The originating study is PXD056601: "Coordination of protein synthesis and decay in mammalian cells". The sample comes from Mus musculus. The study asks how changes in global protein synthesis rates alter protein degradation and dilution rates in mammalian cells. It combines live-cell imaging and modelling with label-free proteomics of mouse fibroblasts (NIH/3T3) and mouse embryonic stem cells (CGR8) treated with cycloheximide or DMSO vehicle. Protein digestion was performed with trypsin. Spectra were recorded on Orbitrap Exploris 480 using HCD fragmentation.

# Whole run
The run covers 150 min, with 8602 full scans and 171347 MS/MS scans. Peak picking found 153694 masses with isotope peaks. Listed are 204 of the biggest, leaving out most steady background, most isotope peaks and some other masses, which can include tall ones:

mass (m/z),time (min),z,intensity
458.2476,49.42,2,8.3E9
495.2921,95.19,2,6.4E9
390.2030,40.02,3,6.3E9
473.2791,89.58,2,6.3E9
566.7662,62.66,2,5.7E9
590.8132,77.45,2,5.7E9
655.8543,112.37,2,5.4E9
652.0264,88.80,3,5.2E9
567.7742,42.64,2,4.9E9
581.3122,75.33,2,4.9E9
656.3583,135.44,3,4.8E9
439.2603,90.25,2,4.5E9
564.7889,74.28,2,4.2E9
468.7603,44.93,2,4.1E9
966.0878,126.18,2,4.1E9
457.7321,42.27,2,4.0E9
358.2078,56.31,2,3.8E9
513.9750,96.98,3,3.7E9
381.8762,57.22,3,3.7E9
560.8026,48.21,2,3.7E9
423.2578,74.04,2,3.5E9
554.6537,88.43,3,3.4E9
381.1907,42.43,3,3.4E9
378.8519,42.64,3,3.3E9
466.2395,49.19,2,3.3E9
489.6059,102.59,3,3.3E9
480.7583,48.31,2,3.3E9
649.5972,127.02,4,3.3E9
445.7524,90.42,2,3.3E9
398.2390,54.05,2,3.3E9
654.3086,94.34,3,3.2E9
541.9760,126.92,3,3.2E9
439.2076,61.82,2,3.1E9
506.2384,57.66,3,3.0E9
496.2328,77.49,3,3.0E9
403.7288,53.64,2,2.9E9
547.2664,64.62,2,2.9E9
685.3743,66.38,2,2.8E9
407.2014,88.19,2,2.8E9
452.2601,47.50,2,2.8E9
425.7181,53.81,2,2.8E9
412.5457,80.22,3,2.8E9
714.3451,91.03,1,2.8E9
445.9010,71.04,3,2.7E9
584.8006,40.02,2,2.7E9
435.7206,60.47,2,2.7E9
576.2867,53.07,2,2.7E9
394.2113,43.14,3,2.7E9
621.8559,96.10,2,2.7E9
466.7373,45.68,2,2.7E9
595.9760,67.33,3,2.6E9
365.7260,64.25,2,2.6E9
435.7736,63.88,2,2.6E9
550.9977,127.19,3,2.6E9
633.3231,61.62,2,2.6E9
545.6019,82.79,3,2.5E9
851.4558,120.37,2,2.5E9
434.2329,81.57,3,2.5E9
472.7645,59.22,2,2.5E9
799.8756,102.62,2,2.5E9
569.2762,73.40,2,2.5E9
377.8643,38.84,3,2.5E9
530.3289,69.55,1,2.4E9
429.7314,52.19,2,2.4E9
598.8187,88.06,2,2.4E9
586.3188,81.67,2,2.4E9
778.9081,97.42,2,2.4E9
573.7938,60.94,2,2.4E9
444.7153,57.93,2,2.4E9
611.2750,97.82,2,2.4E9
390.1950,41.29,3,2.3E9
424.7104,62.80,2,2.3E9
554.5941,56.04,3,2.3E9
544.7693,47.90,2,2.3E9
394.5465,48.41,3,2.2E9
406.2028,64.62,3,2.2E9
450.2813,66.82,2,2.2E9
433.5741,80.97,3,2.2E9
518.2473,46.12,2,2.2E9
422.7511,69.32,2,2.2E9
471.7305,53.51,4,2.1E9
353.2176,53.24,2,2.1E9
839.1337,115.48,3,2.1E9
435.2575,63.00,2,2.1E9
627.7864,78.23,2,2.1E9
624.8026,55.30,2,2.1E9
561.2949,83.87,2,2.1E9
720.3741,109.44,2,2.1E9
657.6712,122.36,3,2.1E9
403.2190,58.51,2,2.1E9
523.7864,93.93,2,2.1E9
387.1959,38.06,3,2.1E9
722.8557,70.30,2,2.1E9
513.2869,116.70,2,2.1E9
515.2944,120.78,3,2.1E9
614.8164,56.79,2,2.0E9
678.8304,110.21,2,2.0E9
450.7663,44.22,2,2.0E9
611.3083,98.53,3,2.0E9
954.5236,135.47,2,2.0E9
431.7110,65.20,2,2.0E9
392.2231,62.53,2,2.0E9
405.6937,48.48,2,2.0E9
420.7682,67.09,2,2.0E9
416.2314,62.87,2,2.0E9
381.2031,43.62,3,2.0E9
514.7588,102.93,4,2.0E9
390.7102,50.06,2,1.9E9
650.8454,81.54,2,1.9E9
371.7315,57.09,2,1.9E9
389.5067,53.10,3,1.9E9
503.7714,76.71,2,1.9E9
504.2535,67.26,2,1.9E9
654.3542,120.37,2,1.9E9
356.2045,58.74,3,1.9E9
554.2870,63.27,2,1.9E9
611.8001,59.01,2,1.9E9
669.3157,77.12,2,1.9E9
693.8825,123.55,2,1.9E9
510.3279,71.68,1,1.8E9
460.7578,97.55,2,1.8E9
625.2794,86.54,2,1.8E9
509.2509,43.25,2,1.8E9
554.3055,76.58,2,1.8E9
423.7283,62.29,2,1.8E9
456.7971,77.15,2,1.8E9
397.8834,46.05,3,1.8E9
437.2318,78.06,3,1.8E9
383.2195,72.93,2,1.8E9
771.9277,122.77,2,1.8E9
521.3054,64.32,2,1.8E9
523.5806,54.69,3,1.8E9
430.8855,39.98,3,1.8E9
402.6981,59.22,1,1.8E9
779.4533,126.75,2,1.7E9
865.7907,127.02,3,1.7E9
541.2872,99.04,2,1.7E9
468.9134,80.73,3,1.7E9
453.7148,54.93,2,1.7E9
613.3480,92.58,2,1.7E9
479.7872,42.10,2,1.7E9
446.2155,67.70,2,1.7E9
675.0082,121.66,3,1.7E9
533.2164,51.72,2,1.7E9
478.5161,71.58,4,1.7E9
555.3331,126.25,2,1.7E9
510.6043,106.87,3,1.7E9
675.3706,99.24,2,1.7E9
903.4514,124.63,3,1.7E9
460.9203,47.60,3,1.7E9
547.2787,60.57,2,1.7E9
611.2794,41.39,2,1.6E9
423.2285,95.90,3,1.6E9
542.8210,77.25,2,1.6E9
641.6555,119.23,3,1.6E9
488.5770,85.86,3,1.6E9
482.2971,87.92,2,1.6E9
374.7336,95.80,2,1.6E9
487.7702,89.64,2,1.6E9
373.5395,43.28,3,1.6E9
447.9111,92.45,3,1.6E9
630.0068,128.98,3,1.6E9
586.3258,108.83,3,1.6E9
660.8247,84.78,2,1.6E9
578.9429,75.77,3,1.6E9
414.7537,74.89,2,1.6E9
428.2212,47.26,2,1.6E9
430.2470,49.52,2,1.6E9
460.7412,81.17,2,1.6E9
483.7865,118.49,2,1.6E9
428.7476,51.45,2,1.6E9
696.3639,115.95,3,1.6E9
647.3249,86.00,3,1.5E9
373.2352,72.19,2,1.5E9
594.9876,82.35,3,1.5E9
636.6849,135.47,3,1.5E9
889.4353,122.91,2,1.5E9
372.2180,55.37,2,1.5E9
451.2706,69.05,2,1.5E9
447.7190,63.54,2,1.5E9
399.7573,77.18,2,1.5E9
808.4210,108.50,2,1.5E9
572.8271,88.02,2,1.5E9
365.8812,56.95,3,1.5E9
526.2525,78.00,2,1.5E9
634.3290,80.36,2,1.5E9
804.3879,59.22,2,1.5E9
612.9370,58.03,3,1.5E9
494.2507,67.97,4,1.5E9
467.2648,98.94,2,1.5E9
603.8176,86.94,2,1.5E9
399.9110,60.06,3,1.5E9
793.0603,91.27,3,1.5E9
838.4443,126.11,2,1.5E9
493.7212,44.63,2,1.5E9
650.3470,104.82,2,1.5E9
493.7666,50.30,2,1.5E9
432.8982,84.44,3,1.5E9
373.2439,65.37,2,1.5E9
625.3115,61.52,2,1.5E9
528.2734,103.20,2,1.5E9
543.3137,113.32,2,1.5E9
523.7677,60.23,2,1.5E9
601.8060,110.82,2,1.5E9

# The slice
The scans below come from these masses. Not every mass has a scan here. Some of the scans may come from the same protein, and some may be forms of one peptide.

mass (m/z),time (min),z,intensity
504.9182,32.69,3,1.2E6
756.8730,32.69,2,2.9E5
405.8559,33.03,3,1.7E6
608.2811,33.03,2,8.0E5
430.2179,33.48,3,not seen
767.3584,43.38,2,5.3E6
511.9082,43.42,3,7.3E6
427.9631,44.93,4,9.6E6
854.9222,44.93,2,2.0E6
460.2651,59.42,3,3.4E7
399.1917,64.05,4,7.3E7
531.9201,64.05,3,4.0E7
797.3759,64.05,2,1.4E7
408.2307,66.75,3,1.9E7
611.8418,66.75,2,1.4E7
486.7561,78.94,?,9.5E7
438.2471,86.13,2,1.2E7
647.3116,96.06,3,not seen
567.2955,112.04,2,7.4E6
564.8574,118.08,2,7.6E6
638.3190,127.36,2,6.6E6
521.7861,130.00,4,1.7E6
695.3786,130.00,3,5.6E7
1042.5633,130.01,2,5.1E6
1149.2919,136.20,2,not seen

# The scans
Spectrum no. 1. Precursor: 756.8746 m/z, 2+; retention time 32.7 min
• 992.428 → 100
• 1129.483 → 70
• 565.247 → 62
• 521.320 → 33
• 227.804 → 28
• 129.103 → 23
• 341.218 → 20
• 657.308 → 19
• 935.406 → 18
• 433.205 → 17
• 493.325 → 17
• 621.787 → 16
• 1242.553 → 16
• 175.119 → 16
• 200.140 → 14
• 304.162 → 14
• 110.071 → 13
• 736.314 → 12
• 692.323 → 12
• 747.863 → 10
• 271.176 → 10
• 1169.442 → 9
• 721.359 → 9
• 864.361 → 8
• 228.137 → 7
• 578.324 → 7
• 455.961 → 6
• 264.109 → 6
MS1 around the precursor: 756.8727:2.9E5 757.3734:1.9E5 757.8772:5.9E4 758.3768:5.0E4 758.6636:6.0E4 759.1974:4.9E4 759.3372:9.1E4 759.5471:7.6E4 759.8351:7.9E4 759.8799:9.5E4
Candidate sequences:
  AKALHGAQTSDEER [99%]
Assigned peaks: 110.071 = imm. H, 175.119 = y1, 200.140 = b2, 271.176 = b3, 304.162 = y2, 433.205 = y3, 493.325 = a5, 521.320 = b5, 565.247 = y10^2, 621.787 = y11^2, 657.308 = y12^2, 721.359 = y13^2, 736.314 = y6, 747.863 = prec-H2O^2, 864.361 = y7, 935.406 = y8, 992.428 = y9, 1129.483 = y10

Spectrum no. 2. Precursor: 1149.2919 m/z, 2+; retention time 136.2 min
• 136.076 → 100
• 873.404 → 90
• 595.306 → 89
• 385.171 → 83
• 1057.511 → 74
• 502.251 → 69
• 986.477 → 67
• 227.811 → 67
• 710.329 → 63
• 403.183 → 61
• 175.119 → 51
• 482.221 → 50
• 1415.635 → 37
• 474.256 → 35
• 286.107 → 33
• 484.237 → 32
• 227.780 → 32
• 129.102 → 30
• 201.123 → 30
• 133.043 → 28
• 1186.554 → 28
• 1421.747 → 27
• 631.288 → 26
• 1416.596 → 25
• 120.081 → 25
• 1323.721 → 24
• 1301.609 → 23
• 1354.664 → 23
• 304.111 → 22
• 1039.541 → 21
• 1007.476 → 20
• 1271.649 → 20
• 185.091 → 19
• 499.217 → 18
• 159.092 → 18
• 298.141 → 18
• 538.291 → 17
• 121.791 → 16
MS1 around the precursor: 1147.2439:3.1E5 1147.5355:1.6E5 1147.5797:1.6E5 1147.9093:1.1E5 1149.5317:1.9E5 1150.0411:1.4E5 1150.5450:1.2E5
Candidate sequences: no reliable match

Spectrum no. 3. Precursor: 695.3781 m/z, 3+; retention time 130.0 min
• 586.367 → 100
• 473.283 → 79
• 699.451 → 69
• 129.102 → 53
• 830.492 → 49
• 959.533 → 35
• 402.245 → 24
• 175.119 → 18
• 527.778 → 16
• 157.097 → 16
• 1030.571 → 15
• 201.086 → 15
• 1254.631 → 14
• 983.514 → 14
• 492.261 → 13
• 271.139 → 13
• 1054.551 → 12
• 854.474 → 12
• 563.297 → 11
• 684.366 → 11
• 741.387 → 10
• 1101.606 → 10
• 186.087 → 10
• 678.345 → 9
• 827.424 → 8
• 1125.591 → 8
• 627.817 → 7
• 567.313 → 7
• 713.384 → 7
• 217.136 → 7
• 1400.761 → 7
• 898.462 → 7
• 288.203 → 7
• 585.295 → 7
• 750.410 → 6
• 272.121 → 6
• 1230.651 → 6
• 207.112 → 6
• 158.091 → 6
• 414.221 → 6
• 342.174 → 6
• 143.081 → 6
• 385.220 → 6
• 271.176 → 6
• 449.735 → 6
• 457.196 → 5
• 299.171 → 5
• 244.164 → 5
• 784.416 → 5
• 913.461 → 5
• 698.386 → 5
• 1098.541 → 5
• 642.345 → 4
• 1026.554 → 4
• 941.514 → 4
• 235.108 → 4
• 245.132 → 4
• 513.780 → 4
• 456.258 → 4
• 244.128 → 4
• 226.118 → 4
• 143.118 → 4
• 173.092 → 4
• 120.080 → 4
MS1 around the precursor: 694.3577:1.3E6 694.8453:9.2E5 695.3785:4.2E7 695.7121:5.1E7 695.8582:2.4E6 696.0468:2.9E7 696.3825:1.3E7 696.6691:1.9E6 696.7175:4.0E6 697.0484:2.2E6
Candidate sequences:
  GVNADKVGIEAAEMLLANLR [99%]
Assigned peaks: 129.102 = a2, 143.081 = internal AA, 157.097 = b2, 158.091 = y1-NH3, 173.092 = internal EA-CO, 175.119 = y1, 186.087 = internal NA, 201.086 = internal EA, 217.136 = internal ML-CO, 244.128 = internal DK, 245.132 = internal ML, 271.139 = b3, 271.176 = y2-NH3, 272.121 = internal EAA, 288.203 = y2, 299.171 = internal LAN, 342.174 = b4, 385.220 = y3-NH3, 402.245 = y3, 456.258 = y4-NH3, 473.283 = y4, 492.261 = b10^2, 527.778 = b11^2, 563.297 = b12^2, 585.295 = b6, 586.367 = y5, 627.817 = b13^2, 684.366 = b7, 699.451 = y6, 741.387 = b8, 750.410 = y14^2, 830.492 = y7, 854.474 = b9, 941.514 = y8-H2O, 959.533 = y8, 983.514 = b10, 1026.554 = a11, 1030.571 = y9, 1054.551 = b11, 1101.606 = y10, 1125.591 = b12, 1230.651 = y11, 1254.631 = b13, 1400.761 = y13

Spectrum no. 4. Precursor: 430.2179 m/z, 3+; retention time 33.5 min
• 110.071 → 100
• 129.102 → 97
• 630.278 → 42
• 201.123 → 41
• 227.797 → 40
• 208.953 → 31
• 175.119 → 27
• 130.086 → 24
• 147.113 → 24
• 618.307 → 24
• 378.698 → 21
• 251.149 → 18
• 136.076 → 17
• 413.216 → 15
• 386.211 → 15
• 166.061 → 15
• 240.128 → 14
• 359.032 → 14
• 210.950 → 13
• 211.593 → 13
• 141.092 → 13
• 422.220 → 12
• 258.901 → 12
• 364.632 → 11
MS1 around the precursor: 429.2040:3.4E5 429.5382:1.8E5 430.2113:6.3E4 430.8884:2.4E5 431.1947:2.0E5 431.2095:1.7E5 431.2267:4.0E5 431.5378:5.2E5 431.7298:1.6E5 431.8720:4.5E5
Candidate sequences: none found

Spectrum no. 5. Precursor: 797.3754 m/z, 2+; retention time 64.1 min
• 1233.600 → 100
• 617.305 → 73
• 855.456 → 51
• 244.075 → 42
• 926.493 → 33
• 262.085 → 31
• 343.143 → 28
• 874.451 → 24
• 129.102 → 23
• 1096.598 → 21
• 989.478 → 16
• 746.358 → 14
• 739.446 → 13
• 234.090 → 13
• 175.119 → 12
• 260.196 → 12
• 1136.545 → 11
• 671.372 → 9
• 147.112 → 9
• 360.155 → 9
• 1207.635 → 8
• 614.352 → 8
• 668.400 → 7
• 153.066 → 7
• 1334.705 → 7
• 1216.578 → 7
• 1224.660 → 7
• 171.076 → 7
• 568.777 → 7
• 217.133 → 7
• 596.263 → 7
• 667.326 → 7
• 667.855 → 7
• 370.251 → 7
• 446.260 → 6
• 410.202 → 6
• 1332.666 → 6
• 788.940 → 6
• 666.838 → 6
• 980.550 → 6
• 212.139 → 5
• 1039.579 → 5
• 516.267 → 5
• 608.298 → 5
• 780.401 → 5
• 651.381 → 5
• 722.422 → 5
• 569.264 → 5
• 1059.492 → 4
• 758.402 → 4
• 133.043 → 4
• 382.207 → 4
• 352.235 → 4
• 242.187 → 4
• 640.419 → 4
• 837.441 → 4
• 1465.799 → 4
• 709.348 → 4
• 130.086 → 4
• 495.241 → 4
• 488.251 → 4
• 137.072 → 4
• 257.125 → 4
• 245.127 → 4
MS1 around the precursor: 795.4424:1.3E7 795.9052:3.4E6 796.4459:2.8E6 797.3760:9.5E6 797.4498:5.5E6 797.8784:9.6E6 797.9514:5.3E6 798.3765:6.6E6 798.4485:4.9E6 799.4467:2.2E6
Candidate sequences:
  C[Carbamidomethyl]TVPFDKETGFHR [98%]
Assigned peaks: 133.043 = a1, 175.119 = y1, 217.133 = internal PF-CO, 234.090 = a2, 244.075 = b2-H2O, 245.127 = internal PF, 262.085 = b2, 343.143 = b3-H2O, 360.155 = internal PFD, 488.251 = internal PFDK, 495.241 = y8^2, 516.267 = y4, 568.777 = y9^2, 608.298 = y10-H2O^2, 666.838 = y11^2, 746.358 = y6, 874.451 = y7, 989.478 = y8, 1136.545 = y9, 1216.578 = y10-NH3, 1233.600 = y10, 1332.666 = y11
Probably mixed in: KLQQGIAPSGPAGELK, 2+, precursor 797.45. Ions: 147.112 = y1, 242.187 = b2, 260.196 = y2, 446.260 = y4, 614.352 = y6, 671.372 = y7, 739.446 = b7, 758.402 = y8, 855.456 = y9, 926.493 = y10, 980.550 = b10, 1039.579 = y11, 1096.598 = y12, 1224.660 = y13, 1334.705 = b14, 1465.799 = y15

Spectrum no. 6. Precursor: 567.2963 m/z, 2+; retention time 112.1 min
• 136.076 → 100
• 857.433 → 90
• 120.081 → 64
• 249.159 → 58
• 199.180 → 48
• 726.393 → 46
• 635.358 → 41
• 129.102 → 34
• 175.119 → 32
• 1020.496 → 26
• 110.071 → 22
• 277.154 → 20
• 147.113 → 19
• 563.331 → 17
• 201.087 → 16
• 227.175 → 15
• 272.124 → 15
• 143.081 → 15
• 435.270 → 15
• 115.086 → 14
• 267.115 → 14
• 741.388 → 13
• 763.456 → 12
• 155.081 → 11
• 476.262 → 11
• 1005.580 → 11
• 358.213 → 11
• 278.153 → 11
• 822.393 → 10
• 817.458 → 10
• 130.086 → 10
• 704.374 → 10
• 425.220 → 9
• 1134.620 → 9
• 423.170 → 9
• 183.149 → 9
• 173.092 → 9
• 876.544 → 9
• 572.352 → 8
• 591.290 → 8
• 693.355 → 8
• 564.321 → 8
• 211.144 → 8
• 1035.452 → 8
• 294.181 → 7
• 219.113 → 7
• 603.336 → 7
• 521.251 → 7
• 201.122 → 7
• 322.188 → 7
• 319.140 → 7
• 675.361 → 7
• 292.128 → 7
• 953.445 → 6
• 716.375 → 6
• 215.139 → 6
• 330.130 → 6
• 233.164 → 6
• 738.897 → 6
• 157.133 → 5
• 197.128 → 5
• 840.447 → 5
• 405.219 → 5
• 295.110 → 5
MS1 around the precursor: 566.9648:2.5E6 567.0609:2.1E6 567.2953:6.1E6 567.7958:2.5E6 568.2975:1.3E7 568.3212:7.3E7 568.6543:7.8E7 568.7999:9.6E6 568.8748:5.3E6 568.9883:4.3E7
Candidate sequences:
  LYMYQLFR [99%]
Assigned peaks: 120.081 = imm. F, 136.076 = imm. Y, 175.119 = y1, 249.159 = a2, 267.115 = internal YM-CO, 277.154 = b2, 292.128 = internal YQ, 295.110 = internal YM, 322.188 = y2, 423.170 = internal MYQ, 435.270 = y3, 563.331 = y4, 726.393 = y5, 857.433 = y6, 1020.496 = y7

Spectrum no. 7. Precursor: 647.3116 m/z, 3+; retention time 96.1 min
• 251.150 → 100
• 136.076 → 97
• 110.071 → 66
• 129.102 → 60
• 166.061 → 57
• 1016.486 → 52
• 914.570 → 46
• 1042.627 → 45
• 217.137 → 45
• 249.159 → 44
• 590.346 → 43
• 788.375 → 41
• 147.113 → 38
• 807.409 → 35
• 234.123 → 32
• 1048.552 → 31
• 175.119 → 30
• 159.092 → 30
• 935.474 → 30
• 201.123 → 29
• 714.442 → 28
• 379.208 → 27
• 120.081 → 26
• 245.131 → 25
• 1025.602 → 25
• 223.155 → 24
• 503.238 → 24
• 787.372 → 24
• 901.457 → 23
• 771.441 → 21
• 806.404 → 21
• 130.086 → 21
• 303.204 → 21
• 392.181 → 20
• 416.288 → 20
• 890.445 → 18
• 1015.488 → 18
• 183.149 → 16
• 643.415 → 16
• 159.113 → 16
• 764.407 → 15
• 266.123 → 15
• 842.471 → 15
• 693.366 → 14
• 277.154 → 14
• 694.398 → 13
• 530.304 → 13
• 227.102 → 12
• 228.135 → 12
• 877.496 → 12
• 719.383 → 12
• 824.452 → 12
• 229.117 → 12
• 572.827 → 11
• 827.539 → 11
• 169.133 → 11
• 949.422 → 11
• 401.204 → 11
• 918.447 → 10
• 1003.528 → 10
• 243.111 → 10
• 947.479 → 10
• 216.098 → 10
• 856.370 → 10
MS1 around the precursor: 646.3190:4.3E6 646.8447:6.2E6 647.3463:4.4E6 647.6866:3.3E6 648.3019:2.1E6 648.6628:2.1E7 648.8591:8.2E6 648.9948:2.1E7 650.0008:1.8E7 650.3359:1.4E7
Candidate sequences: unassigned

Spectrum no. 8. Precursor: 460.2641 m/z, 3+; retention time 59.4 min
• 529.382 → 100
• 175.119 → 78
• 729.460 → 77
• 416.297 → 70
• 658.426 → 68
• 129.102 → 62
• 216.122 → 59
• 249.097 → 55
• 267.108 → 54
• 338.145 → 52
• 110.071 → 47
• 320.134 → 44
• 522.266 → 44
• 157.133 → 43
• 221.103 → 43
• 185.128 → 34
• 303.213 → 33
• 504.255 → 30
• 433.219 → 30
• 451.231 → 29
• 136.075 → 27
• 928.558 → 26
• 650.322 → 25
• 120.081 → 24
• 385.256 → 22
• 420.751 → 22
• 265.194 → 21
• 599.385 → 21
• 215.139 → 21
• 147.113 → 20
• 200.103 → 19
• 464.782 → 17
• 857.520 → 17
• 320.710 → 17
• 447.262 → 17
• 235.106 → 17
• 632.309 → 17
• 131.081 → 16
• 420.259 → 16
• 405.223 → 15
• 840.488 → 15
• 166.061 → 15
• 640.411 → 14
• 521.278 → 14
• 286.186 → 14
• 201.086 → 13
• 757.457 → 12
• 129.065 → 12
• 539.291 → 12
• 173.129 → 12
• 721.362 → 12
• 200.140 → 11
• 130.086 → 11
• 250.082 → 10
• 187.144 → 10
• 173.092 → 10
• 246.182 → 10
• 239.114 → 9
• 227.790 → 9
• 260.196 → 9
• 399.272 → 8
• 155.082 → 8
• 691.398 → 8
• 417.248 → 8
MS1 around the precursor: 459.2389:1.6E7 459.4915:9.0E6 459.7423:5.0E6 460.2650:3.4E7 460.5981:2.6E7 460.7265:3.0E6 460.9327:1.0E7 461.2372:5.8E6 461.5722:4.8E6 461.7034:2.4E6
Candidate sequences:
  EHALAQAELLKR [99%]
Assigned peaks: 110.071 = imm. H, 157.133 = internal AL-CO, 173.092 = internal AE-CO, 175.119 = y1, 185.128 = internal AL, 200.103 = internal AQ, 200.140 = y3-NH3^2, 201.086 = internal AE, 239.114 = a2, 249.097 = b2-H2O, 265.194 = y4^2, 267.108 = b2, 286.186 = y2-NH3, 303.213 = y2, 320.134 = b3-H2O, 320.710 = y5-H2O^2, 338.145 = b3, 399.272 = y3-NH3, 416.297 = y3, 417.248 = y11^3, 420.259 = y7-H2O^2, 420.751 = y7-NH3^2, 433.219 = b4-H2O, 451.231 = b4, 464.782 = y8^2, 504.255 = b5-H2O, 522.266 = b5, 529.382 = y4, 632.309 = b6-H2O, 640.411 = y5-H2O, 650.322 = b6, 658.426 = y5, 721.362 = b7, 729.460 = y6, 840.488 = y7-NH3, 857.520 = y7, 928.558 = y8

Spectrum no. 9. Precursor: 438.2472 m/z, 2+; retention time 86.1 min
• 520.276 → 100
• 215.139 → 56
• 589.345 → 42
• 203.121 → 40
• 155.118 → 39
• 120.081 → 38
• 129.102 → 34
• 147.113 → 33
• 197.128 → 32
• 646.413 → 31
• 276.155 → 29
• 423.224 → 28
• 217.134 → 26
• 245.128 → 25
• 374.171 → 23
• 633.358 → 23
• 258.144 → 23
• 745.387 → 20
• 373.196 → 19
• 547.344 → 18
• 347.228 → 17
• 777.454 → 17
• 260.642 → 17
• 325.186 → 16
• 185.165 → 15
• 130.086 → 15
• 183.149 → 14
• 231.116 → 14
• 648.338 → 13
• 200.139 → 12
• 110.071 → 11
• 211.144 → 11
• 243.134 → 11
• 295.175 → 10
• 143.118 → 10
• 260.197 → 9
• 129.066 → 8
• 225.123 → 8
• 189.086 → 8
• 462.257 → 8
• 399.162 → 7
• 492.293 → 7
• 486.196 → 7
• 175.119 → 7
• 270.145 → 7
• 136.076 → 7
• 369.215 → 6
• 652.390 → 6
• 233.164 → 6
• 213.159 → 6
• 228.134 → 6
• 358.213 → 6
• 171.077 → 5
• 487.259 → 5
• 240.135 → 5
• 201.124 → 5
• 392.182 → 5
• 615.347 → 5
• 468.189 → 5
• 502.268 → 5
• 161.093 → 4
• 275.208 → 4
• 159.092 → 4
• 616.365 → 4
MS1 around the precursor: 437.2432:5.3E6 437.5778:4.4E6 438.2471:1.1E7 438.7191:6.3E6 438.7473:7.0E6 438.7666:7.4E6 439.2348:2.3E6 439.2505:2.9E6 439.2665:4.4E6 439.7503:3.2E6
Candidate sequences:
  EILPFEK [85%]
Assigned peaks: 120.081 = imm. F, 129.102 = y1-H2O, 130.086 = y1-NH3, 147.113 = y1, 215.139 = a2, 225.123 = b2-H2O, 243.134 = b2, 258.144 = y2-H2O, 260.642 = y4^2, 276.155 = y2, 358.213 = internal LPF, 374.171 = internal PFE, 423.224 = y3, 502.268 = y4-H2O, 520.276 = y4, 615.347 = y5-H2O, 633.358 = y5
Probably mixed in: VMVSISLK, 2+, precursor 438.76. Ions: 231.116 = b2, 260.197 = y2, 347.228 = y3, 547.344 = y5, 646.413 = y6, 777.454 = y7

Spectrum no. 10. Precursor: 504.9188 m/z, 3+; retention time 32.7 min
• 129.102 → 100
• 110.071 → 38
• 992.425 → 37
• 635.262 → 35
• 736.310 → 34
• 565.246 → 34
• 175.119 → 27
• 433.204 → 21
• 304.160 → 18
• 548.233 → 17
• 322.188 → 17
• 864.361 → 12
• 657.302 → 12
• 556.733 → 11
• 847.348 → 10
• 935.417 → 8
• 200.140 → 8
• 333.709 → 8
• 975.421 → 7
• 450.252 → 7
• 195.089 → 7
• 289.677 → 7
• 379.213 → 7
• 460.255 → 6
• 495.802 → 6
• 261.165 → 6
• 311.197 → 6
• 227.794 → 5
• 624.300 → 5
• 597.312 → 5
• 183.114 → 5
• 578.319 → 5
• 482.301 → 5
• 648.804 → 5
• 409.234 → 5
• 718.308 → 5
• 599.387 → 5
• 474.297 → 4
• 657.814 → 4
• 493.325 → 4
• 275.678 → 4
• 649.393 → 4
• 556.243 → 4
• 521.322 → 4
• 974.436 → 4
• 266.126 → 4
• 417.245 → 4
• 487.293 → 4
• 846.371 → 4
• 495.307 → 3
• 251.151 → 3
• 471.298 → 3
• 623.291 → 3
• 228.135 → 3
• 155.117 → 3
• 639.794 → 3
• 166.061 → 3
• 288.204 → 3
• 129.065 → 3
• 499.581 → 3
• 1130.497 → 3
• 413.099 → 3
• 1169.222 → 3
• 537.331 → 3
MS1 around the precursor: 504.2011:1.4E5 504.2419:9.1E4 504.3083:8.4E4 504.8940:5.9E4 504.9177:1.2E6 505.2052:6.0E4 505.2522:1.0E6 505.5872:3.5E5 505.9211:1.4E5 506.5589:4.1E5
Same neutral mass as scan 1, at another charge and at about the same time. Recurring here: scan 1's y2, y3, y6, y7, y8, y9, y10^2 and y12^2.
Candidate sequences:
  AKALHGAQTSDEER [99%]
Assigned peaks: 110.071 = imm. H, 129.065 = internal GA, 175.119 = y1, 183.114 = b2-NH3, 195.089 = internal HG, 200.140 = b2, 251.151 = internal LH, 261.165 = b5^2, 266.126 = internal HGA, 289.677 = b6^2, 304.160 = y2, 322.188 = internal ALH, 433.204 = y3, 493.325 = a5, 521.322 = b5, 548.233 = y4, 556.243 = y10-H2O^2, 556.733 = y10-NH3^2, 565.246 = y10^2, 635.262 = y5, 648.804 = y12-NH3^2, 657.302 = y12^2, 718.308 = y6-H2O, 736.310 = y6, 846.371 = y7-H2O, 847.348 = y7-NH3, 864.361 = y7, 935.417 = y8, 974.436 = y9-H2O, 975.421 = y9-NH3, 992.425 = y9

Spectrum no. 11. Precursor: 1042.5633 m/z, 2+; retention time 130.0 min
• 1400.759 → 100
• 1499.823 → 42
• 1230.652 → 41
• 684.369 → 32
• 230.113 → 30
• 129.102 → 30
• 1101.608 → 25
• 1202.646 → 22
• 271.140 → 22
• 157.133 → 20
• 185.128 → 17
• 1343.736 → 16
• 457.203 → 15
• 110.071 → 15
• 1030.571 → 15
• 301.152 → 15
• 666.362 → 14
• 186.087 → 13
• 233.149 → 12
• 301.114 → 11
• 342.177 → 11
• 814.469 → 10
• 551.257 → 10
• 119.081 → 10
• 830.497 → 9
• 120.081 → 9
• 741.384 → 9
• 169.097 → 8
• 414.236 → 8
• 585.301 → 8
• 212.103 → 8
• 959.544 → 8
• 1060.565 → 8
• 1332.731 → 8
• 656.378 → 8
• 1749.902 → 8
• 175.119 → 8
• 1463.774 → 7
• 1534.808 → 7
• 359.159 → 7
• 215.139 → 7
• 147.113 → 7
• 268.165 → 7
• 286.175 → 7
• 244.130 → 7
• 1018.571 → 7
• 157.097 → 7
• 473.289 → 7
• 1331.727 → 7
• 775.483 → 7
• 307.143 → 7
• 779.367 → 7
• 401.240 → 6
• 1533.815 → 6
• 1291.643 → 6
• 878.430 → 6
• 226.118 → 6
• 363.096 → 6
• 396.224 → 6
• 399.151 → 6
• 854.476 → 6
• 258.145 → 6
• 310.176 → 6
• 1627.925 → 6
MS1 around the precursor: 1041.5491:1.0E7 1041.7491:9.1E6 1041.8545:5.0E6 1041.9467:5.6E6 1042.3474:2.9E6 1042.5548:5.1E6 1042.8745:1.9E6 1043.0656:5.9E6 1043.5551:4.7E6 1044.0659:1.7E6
The same neutral mass as scan 3, at another charge and at about the same time. Recurring here: scan 3's y1, y4, y7, y8, y9, y10, y11 and y13.
Candidate sequences:
  GVNADKVGIEAAEMLLANLR [99%]
Assigned peaks: 129.102 = a2, 157.097 = b2, 157.133 = internal LA-CO, 175.119 = y1, 185.128 = internal LA, 186.087 = internal NA, 244.130 = internal DK, 271.140 = b3, 301.114 = internal NAD, 342.177 = b4, 414.236 = internal ADKV, 457.203 = b5, 473.289 = y4, 585.301 = b6, 656.378 = a7, 666.362 = b7-H2O, 684.369 = b7, 741.384 = b8, 814.469 = y15^2, 830.497 = y7, 854.476 = b9, 959.544 = y8, 1030.571 = y9, 1101.608 = y10, 1230.652 = y11, 1343.736 = y12, 1400.759 = y13, 1499.823 = y14, 1627.925 = y15

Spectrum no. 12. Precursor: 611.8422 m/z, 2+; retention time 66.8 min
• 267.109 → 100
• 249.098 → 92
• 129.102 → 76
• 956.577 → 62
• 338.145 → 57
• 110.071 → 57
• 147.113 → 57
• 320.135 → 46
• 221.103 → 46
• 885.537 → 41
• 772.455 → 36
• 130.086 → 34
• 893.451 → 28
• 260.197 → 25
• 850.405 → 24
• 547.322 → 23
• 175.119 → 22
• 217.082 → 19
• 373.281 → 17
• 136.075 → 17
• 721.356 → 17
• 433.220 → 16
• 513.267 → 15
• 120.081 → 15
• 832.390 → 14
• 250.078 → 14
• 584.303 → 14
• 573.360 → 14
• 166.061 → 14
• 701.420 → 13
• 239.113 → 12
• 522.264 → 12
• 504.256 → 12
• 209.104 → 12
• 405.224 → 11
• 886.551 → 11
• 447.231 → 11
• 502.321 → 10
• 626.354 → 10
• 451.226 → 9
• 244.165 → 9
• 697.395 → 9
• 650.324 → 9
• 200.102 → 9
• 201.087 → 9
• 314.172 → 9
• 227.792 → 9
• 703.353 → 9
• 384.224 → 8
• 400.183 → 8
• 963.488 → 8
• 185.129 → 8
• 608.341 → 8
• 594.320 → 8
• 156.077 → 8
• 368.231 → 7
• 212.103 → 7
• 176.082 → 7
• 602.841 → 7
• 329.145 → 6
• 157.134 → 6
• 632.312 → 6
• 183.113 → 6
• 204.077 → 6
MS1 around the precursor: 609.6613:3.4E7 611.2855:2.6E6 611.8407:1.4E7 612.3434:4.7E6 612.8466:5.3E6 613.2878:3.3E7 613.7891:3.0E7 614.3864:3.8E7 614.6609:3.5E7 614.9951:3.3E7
Relative to scan 8, the neutral mass is about 156.10 Da lighter. The peaks in common include scan 8's b2, b3, b4, b5, b6 and b7. Shifted by that mass: scan 8's y2 to 147.113 (y1 here), y3 to 260.197 (y2 here), y4 to 373.281 (y3 here), y5 to 502.321 (y4 here), y6 to 573.360 (y5 here).
Candidate sequences:
  EHALAQAELLK [99%]
Assigned peaks: 110.071 = imm. H, 129.102 = y1-H2O, 130.086 = y1-NH3, 147.113 = y1, 157.134 = internal AL-CO, 185.129 = internal AL, 200.102 = internal AQ, 201.087 = internal AE, 209.104 = internal HA, 239.113 = a2, 249.098 = b2-H2O, 260.197 = y2, 267.109 = b2, 314.172 = internal AEL, 320.135 = b3-H2O, 329.145 = internal QAE, 338.145 = b3, 373.281 = y3, 384.224 = internal ALAQ, 400.183 = internal AQAE, 433.220 = b4-H2O, 451.226 = b4, 502.321 = y4, 504.256 = b5-H2O, 522.264 = b5, 547.322 = y10^2, 573.360 = y5, 602.841 = prec-H2O^2, 632.312 = b6-H2O, 650.324 = b6, 701.420 = y6, 703.353 = b7-H2O, 721.356 = b7, 772.455 = y7, 832.390 = b8-H2O, 850.405 = b8, 885.537 = y8, 956.577 = y9, 963.488 = b9

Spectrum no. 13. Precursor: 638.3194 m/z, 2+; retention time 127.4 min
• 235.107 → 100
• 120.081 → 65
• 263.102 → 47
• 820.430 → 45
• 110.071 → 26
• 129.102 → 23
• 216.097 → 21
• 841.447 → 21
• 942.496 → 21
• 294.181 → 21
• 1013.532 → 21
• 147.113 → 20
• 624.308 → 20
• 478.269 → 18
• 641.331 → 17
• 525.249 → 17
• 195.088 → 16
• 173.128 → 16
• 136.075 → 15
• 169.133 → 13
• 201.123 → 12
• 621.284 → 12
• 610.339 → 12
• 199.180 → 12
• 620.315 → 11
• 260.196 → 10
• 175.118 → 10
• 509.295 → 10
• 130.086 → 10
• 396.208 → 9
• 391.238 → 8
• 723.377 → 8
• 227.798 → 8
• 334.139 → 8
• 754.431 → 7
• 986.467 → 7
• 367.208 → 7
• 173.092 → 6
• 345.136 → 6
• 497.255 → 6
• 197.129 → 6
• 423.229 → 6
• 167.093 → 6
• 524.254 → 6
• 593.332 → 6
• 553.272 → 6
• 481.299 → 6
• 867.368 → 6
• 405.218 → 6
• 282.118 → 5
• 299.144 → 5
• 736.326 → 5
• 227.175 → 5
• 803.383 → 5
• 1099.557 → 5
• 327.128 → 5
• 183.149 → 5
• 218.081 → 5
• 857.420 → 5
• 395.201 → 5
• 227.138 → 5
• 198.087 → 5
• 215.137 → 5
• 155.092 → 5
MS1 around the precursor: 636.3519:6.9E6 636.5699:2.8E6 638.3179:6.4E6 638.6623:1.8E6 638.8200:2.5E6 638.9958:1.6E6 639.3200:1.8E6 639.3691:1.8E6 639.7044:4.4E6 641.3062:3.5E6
Candidate sequences:
  LIGGWEDNPFK [98%]
Assigned peaks: 120.081 = imm. F, 129.102 = y1-H2O, 130.086 = y1-NH3, 147.113 = y1, 199.180 = a2, 227.175 = b2, 294.181 = y2, 391.238 = y3, 509.295 = b5-H2O, 620.315 = y5

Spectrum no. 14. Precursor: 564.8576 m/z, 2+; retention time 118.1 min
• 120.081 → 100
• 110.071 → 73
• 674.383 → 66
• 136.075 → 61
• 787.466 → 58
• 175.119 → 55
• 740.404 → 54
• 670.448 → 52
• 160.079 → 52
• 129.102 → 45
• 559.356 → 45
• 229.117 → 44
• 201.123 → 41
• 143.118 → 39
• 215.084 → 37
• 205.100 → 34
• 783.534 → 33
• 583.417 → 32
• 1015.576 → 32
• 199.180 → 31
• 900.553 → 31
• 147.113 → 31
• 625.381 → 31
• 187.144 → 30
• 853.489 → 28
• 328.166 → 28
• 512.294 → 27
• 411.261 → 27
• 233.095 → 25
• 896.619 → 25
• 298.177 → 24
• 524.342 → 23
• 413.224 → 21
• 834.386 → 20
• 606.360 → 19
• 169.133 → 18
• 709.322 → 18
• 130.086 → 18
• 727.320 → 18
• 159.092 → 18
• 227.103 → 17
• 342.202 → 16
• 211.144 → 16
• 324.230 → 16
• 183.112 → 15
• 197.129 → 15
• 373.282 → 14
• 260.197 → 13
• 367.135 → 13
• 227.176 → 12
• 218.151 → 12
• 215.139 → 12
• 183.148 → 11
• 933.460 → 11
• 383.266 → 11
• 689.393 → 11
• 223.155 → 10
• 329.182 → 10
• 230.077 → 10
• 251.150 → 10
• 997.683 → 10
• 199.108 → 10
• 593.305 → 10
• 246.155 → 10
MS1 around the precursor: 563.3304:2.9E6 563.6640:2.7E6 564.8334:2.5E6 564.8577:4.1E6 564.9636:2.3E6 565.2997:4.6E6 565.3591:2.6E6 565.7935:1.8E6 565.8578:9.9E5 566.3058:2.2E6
Candidate sequences:
  MTLISPIILK [99%]
Assigned peaks: 129.102 = y1-H2O, 130.086 = y1-NH3, 147.113 = y1, 205.100 = a2, 215.084 = b2-H2O, 233.095 = b2, 260.197 = y2, 298.177 = internal ISP, 324.230 = internal PII, 328.166 = b3-H2O, 373.282 = y3, 383.266 = y7-H2O^2, 411.261 = internal LISP, 583.417 = y5, 670.448 = y6, 783.534 = y7, 896.619 = y8

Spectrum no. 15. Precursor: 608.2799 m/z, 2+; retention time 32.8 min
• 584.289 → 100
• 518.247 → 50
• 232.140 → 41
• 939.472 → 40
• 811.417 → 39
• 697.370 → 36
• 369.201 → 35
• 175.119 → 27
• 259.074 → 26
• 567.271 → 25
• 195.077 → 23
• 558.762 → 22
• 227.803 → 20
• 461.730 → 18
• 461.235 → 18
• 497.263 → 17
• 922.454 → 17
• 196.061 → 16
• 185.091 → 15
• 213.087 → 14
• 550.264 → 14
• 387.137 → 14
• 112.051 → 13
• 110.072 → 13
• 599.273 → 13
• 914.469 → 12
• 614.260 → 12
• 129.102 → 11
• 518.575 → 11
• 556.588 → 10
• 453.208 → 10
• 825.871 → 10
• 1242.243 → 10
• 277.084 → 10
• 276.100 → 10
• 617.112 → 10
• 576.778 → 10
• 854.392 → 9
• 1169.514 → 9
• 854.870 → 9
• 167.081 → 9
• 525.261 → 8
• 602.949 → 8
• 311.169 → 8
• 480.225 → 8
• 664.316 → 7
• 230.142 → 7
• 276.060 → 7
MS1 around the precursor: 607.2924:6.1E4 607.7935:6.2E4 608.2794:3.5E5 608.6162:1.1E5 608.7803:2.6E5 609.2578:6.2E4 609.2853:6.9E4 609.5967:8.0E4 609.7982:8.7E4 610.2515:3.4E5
Candidate sequences:
  EM[Oxidation]QNLSQHGR [99%]
Assigned peaks: 110.072 = imm. H, 175.119 = y1, 213.087 = b2-CH4SO, 232.140 = y2, 259.074 = b2-H2O, 276.100 = internal M[Oxidation]Q, 277.084 = b2, 369.201 = y3, 387.137 = b3-H2O, 461.235 = y8-H2O^2, 461.730 = y8-NH3^2, 480.225 = y4-NH3, 497.263 = y4, 584.289 = y5, 599.273 = prec-H2O^2, 614.260 = b5-H2O, 697.370 = y6, 811.417 = y7, 922.454 = y8-NH3, 939.472 = y8

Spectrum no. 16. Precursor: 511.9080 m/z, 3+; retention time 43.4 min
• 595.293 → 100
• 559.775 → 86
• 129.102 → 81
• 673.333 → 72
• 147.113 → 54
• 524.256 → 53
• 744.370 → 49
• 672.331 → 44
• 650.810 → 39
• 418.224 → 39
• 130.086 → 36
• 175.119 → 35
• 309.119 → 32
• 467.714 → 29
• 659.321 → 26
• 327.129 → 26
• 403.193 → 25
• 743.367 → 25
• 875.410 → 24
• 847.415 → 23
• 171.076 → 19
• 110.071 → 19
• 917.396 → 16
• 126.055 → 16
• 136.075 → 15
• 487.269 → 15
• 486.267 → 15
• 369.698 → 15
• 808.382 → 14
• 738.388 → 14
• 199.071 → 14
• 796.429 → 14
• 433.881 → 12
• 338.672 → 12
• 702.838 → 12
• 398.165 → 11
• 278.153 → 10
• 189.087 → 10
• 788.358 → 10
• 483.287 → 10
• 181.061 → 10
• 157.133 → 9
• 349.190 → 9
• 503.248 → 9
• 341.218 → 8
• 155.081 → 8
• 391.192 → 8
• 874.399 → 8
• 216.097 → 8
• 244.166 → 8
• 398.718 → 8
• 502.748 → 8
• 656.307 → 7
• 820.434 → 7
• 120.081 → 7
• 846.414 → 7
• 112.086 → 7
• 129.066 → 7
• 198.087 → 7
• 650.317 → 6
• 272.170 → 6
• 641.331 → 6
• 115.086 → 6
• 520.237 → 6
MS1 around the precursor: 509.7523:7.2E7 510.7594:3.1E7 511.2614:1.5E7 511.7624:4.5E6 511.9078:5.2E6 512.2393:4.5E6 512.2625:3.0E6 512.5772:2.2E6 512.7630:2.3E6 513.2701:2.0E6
Candidate sequences:
  ESQAALEERESER [99%]
Assigned peaks: 112.086 = imm. R-NH3, 175.119 = y1, 189.087 = a2, 199.071 = b2-H2O, 327.129 = b3-H2O, 338.672 = y5^2, 391.192 = y3, 398.165 = b4-H2O, 403.193 = y6^2, 467.714 = y7^2, 520.237 = y4, 524.256 = y8^2, 559.775 = y9^2, 595.293 = y10^2, 650.317 = y11-H2O^2, 650.810 = y11-NH3^2, 659.321 = y11^2, 702.838 = y12^2, 788.358 = y6-NH3, 917.396 = y7-NH3
Probably mixed in: RLTDADAMK, 2+, precursor 510.76. Ions: 147.113 = y1, 278.153 = y2, 349.190 = y3, 486.267 = b4, 672.331 = b6, 743.367 = b7

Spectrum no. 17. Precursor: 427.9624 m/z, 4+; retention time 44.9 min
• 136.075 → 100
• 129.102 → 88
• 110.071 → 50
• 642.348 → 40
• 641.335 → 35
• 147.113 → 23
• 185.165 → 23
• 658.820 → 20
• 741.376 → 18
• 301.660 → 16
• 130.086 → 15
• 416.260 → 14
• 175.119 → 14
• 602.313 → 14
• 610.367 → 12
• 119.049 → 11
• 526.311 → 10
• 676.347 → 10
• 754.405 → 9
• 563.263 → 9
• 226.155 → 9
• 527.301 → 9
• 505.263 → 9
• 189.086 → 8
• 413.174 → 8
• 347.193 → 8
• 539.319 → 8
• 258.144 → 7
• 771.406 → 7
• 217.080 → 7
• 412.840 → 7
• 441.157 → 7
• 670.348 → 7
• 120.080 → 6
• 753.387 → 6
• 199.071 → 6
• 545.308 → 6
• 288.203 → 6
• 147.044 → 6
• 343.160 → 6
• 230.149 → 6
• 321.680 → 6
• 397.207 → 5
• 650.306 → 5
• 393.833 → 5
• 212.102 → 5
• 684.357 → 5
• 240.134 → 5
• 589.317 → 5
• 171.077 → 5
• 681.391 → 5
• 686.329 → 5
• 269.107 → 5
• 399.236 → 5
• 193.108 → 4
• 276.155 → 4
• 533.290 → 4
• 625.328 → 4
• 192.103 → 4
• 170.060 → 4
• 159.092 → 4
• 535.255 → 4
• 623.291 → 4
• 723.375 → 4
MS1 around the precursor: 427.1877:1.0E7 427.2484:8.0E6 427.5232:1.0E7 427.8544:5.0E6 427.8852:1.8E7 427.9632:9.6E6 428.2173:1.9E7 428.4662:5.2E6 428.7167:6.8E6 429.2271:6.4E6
Candidate sequences:
  YTKPNGDKELSEAEK [90%]
Assigned peaks: 129.102 = y1-H2O, 130.086 = y1-NH3, 136.075 = imm. Y, 147.113 = y1, 258.144 = y2-H2O, 276.155 = y2, 347.193 = y3, 563.263 = y5, 650.306 = y12-NH3^2, 658.820 = y12^2, 676.347 = y6
Probably mixed in: KPLEAAAPGTAEK, 3+, precursor 428.24. Ions: 226.155 = b2, 505.263 = y5, 539.319 = b5, 602.313 = y6, 681.391 = b7

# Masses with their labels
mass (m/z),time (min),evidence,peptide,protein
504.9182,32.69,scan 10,AKALHGAQTSDEER,Slirp
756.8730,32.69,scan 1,AKALHGAQTSDEER,Slirp
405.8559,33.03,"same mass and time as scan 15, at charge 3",EM[Oxidation]QNLSQHGR,Scamp1
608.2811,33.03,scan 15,EM[Oxidation]QNLSQHGR,Scamp1
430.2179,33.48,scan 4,unknown,-
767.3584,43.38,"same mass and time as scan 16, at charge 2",ESQAALEERESER,Oga
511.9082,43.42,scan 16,ESQAALEERESER,Oga
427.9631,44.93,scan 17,YTKPNGDKELSEAEK,Oga
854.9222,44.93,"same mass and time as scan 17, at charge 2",YTKPNGDKELSEAEK,Oga
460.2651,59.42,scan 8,EHALAQAELLKR,Scamp1
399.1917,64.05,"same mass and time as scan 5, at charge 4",C[Carbamidomethyl]TVPFDKETGFHR,Slirp
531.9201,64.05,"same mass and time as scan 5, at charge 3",C[Carbamidomethyl]TVPFDKETGFHR,Slirp
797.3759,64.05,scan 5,C[Carbamidomethyl]TVPFDKETGFHR,Slirp
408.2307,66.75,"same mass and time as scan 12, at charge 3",EHALAQAELLK,Scamp1
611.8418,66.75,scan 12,EHALAQAELLK,Scamp1
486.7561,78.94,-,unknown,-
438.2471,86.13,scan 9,EILPFEK,Sltm
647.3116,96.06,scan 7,unknown,-
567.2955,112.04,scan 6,LYMYQLFR,Gsk3b
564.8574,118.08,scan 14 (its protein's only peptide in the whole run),MTLISPIILK,Kdm4b (rests on one peptide)
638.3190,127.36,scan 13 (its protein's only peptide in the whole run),LIGGWEDNPFK,Pkhd1l1 (rests on one peptide)
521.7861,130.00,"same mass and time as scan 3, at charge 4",GVNADKVGIEAAEMLLANLR,RtcA
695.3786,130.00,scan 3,GVNADKVGIEAAEMLLANLR,RtcA
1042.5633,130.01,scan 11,GVNADKVGIEAAEMLLANLR,RtcA
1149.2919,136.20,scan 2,unknown,-

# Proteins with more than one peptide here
- Scans 1, 5 and 10: 2 peptides of SRA stem-loop-interacting RNA-binding protein, mitochondrial (Slirp, Q9D8T7). These scans cover residues 48-60 and 96-109 of its 112 residues.
- Scans 8, 12 and 15: 3 peptides of Secretory carrier-associated membrane protein 1 (Scamp1, Q8K021). These scans cover residues 79-90 and 107-116 of its 338 residues.
- Scans 16 and 17: 2 peptides of Protein O-GlcNAcase (Oga, Q9EQQ9). These scans cover residues 5-17 and 805-819 of its 916 residues.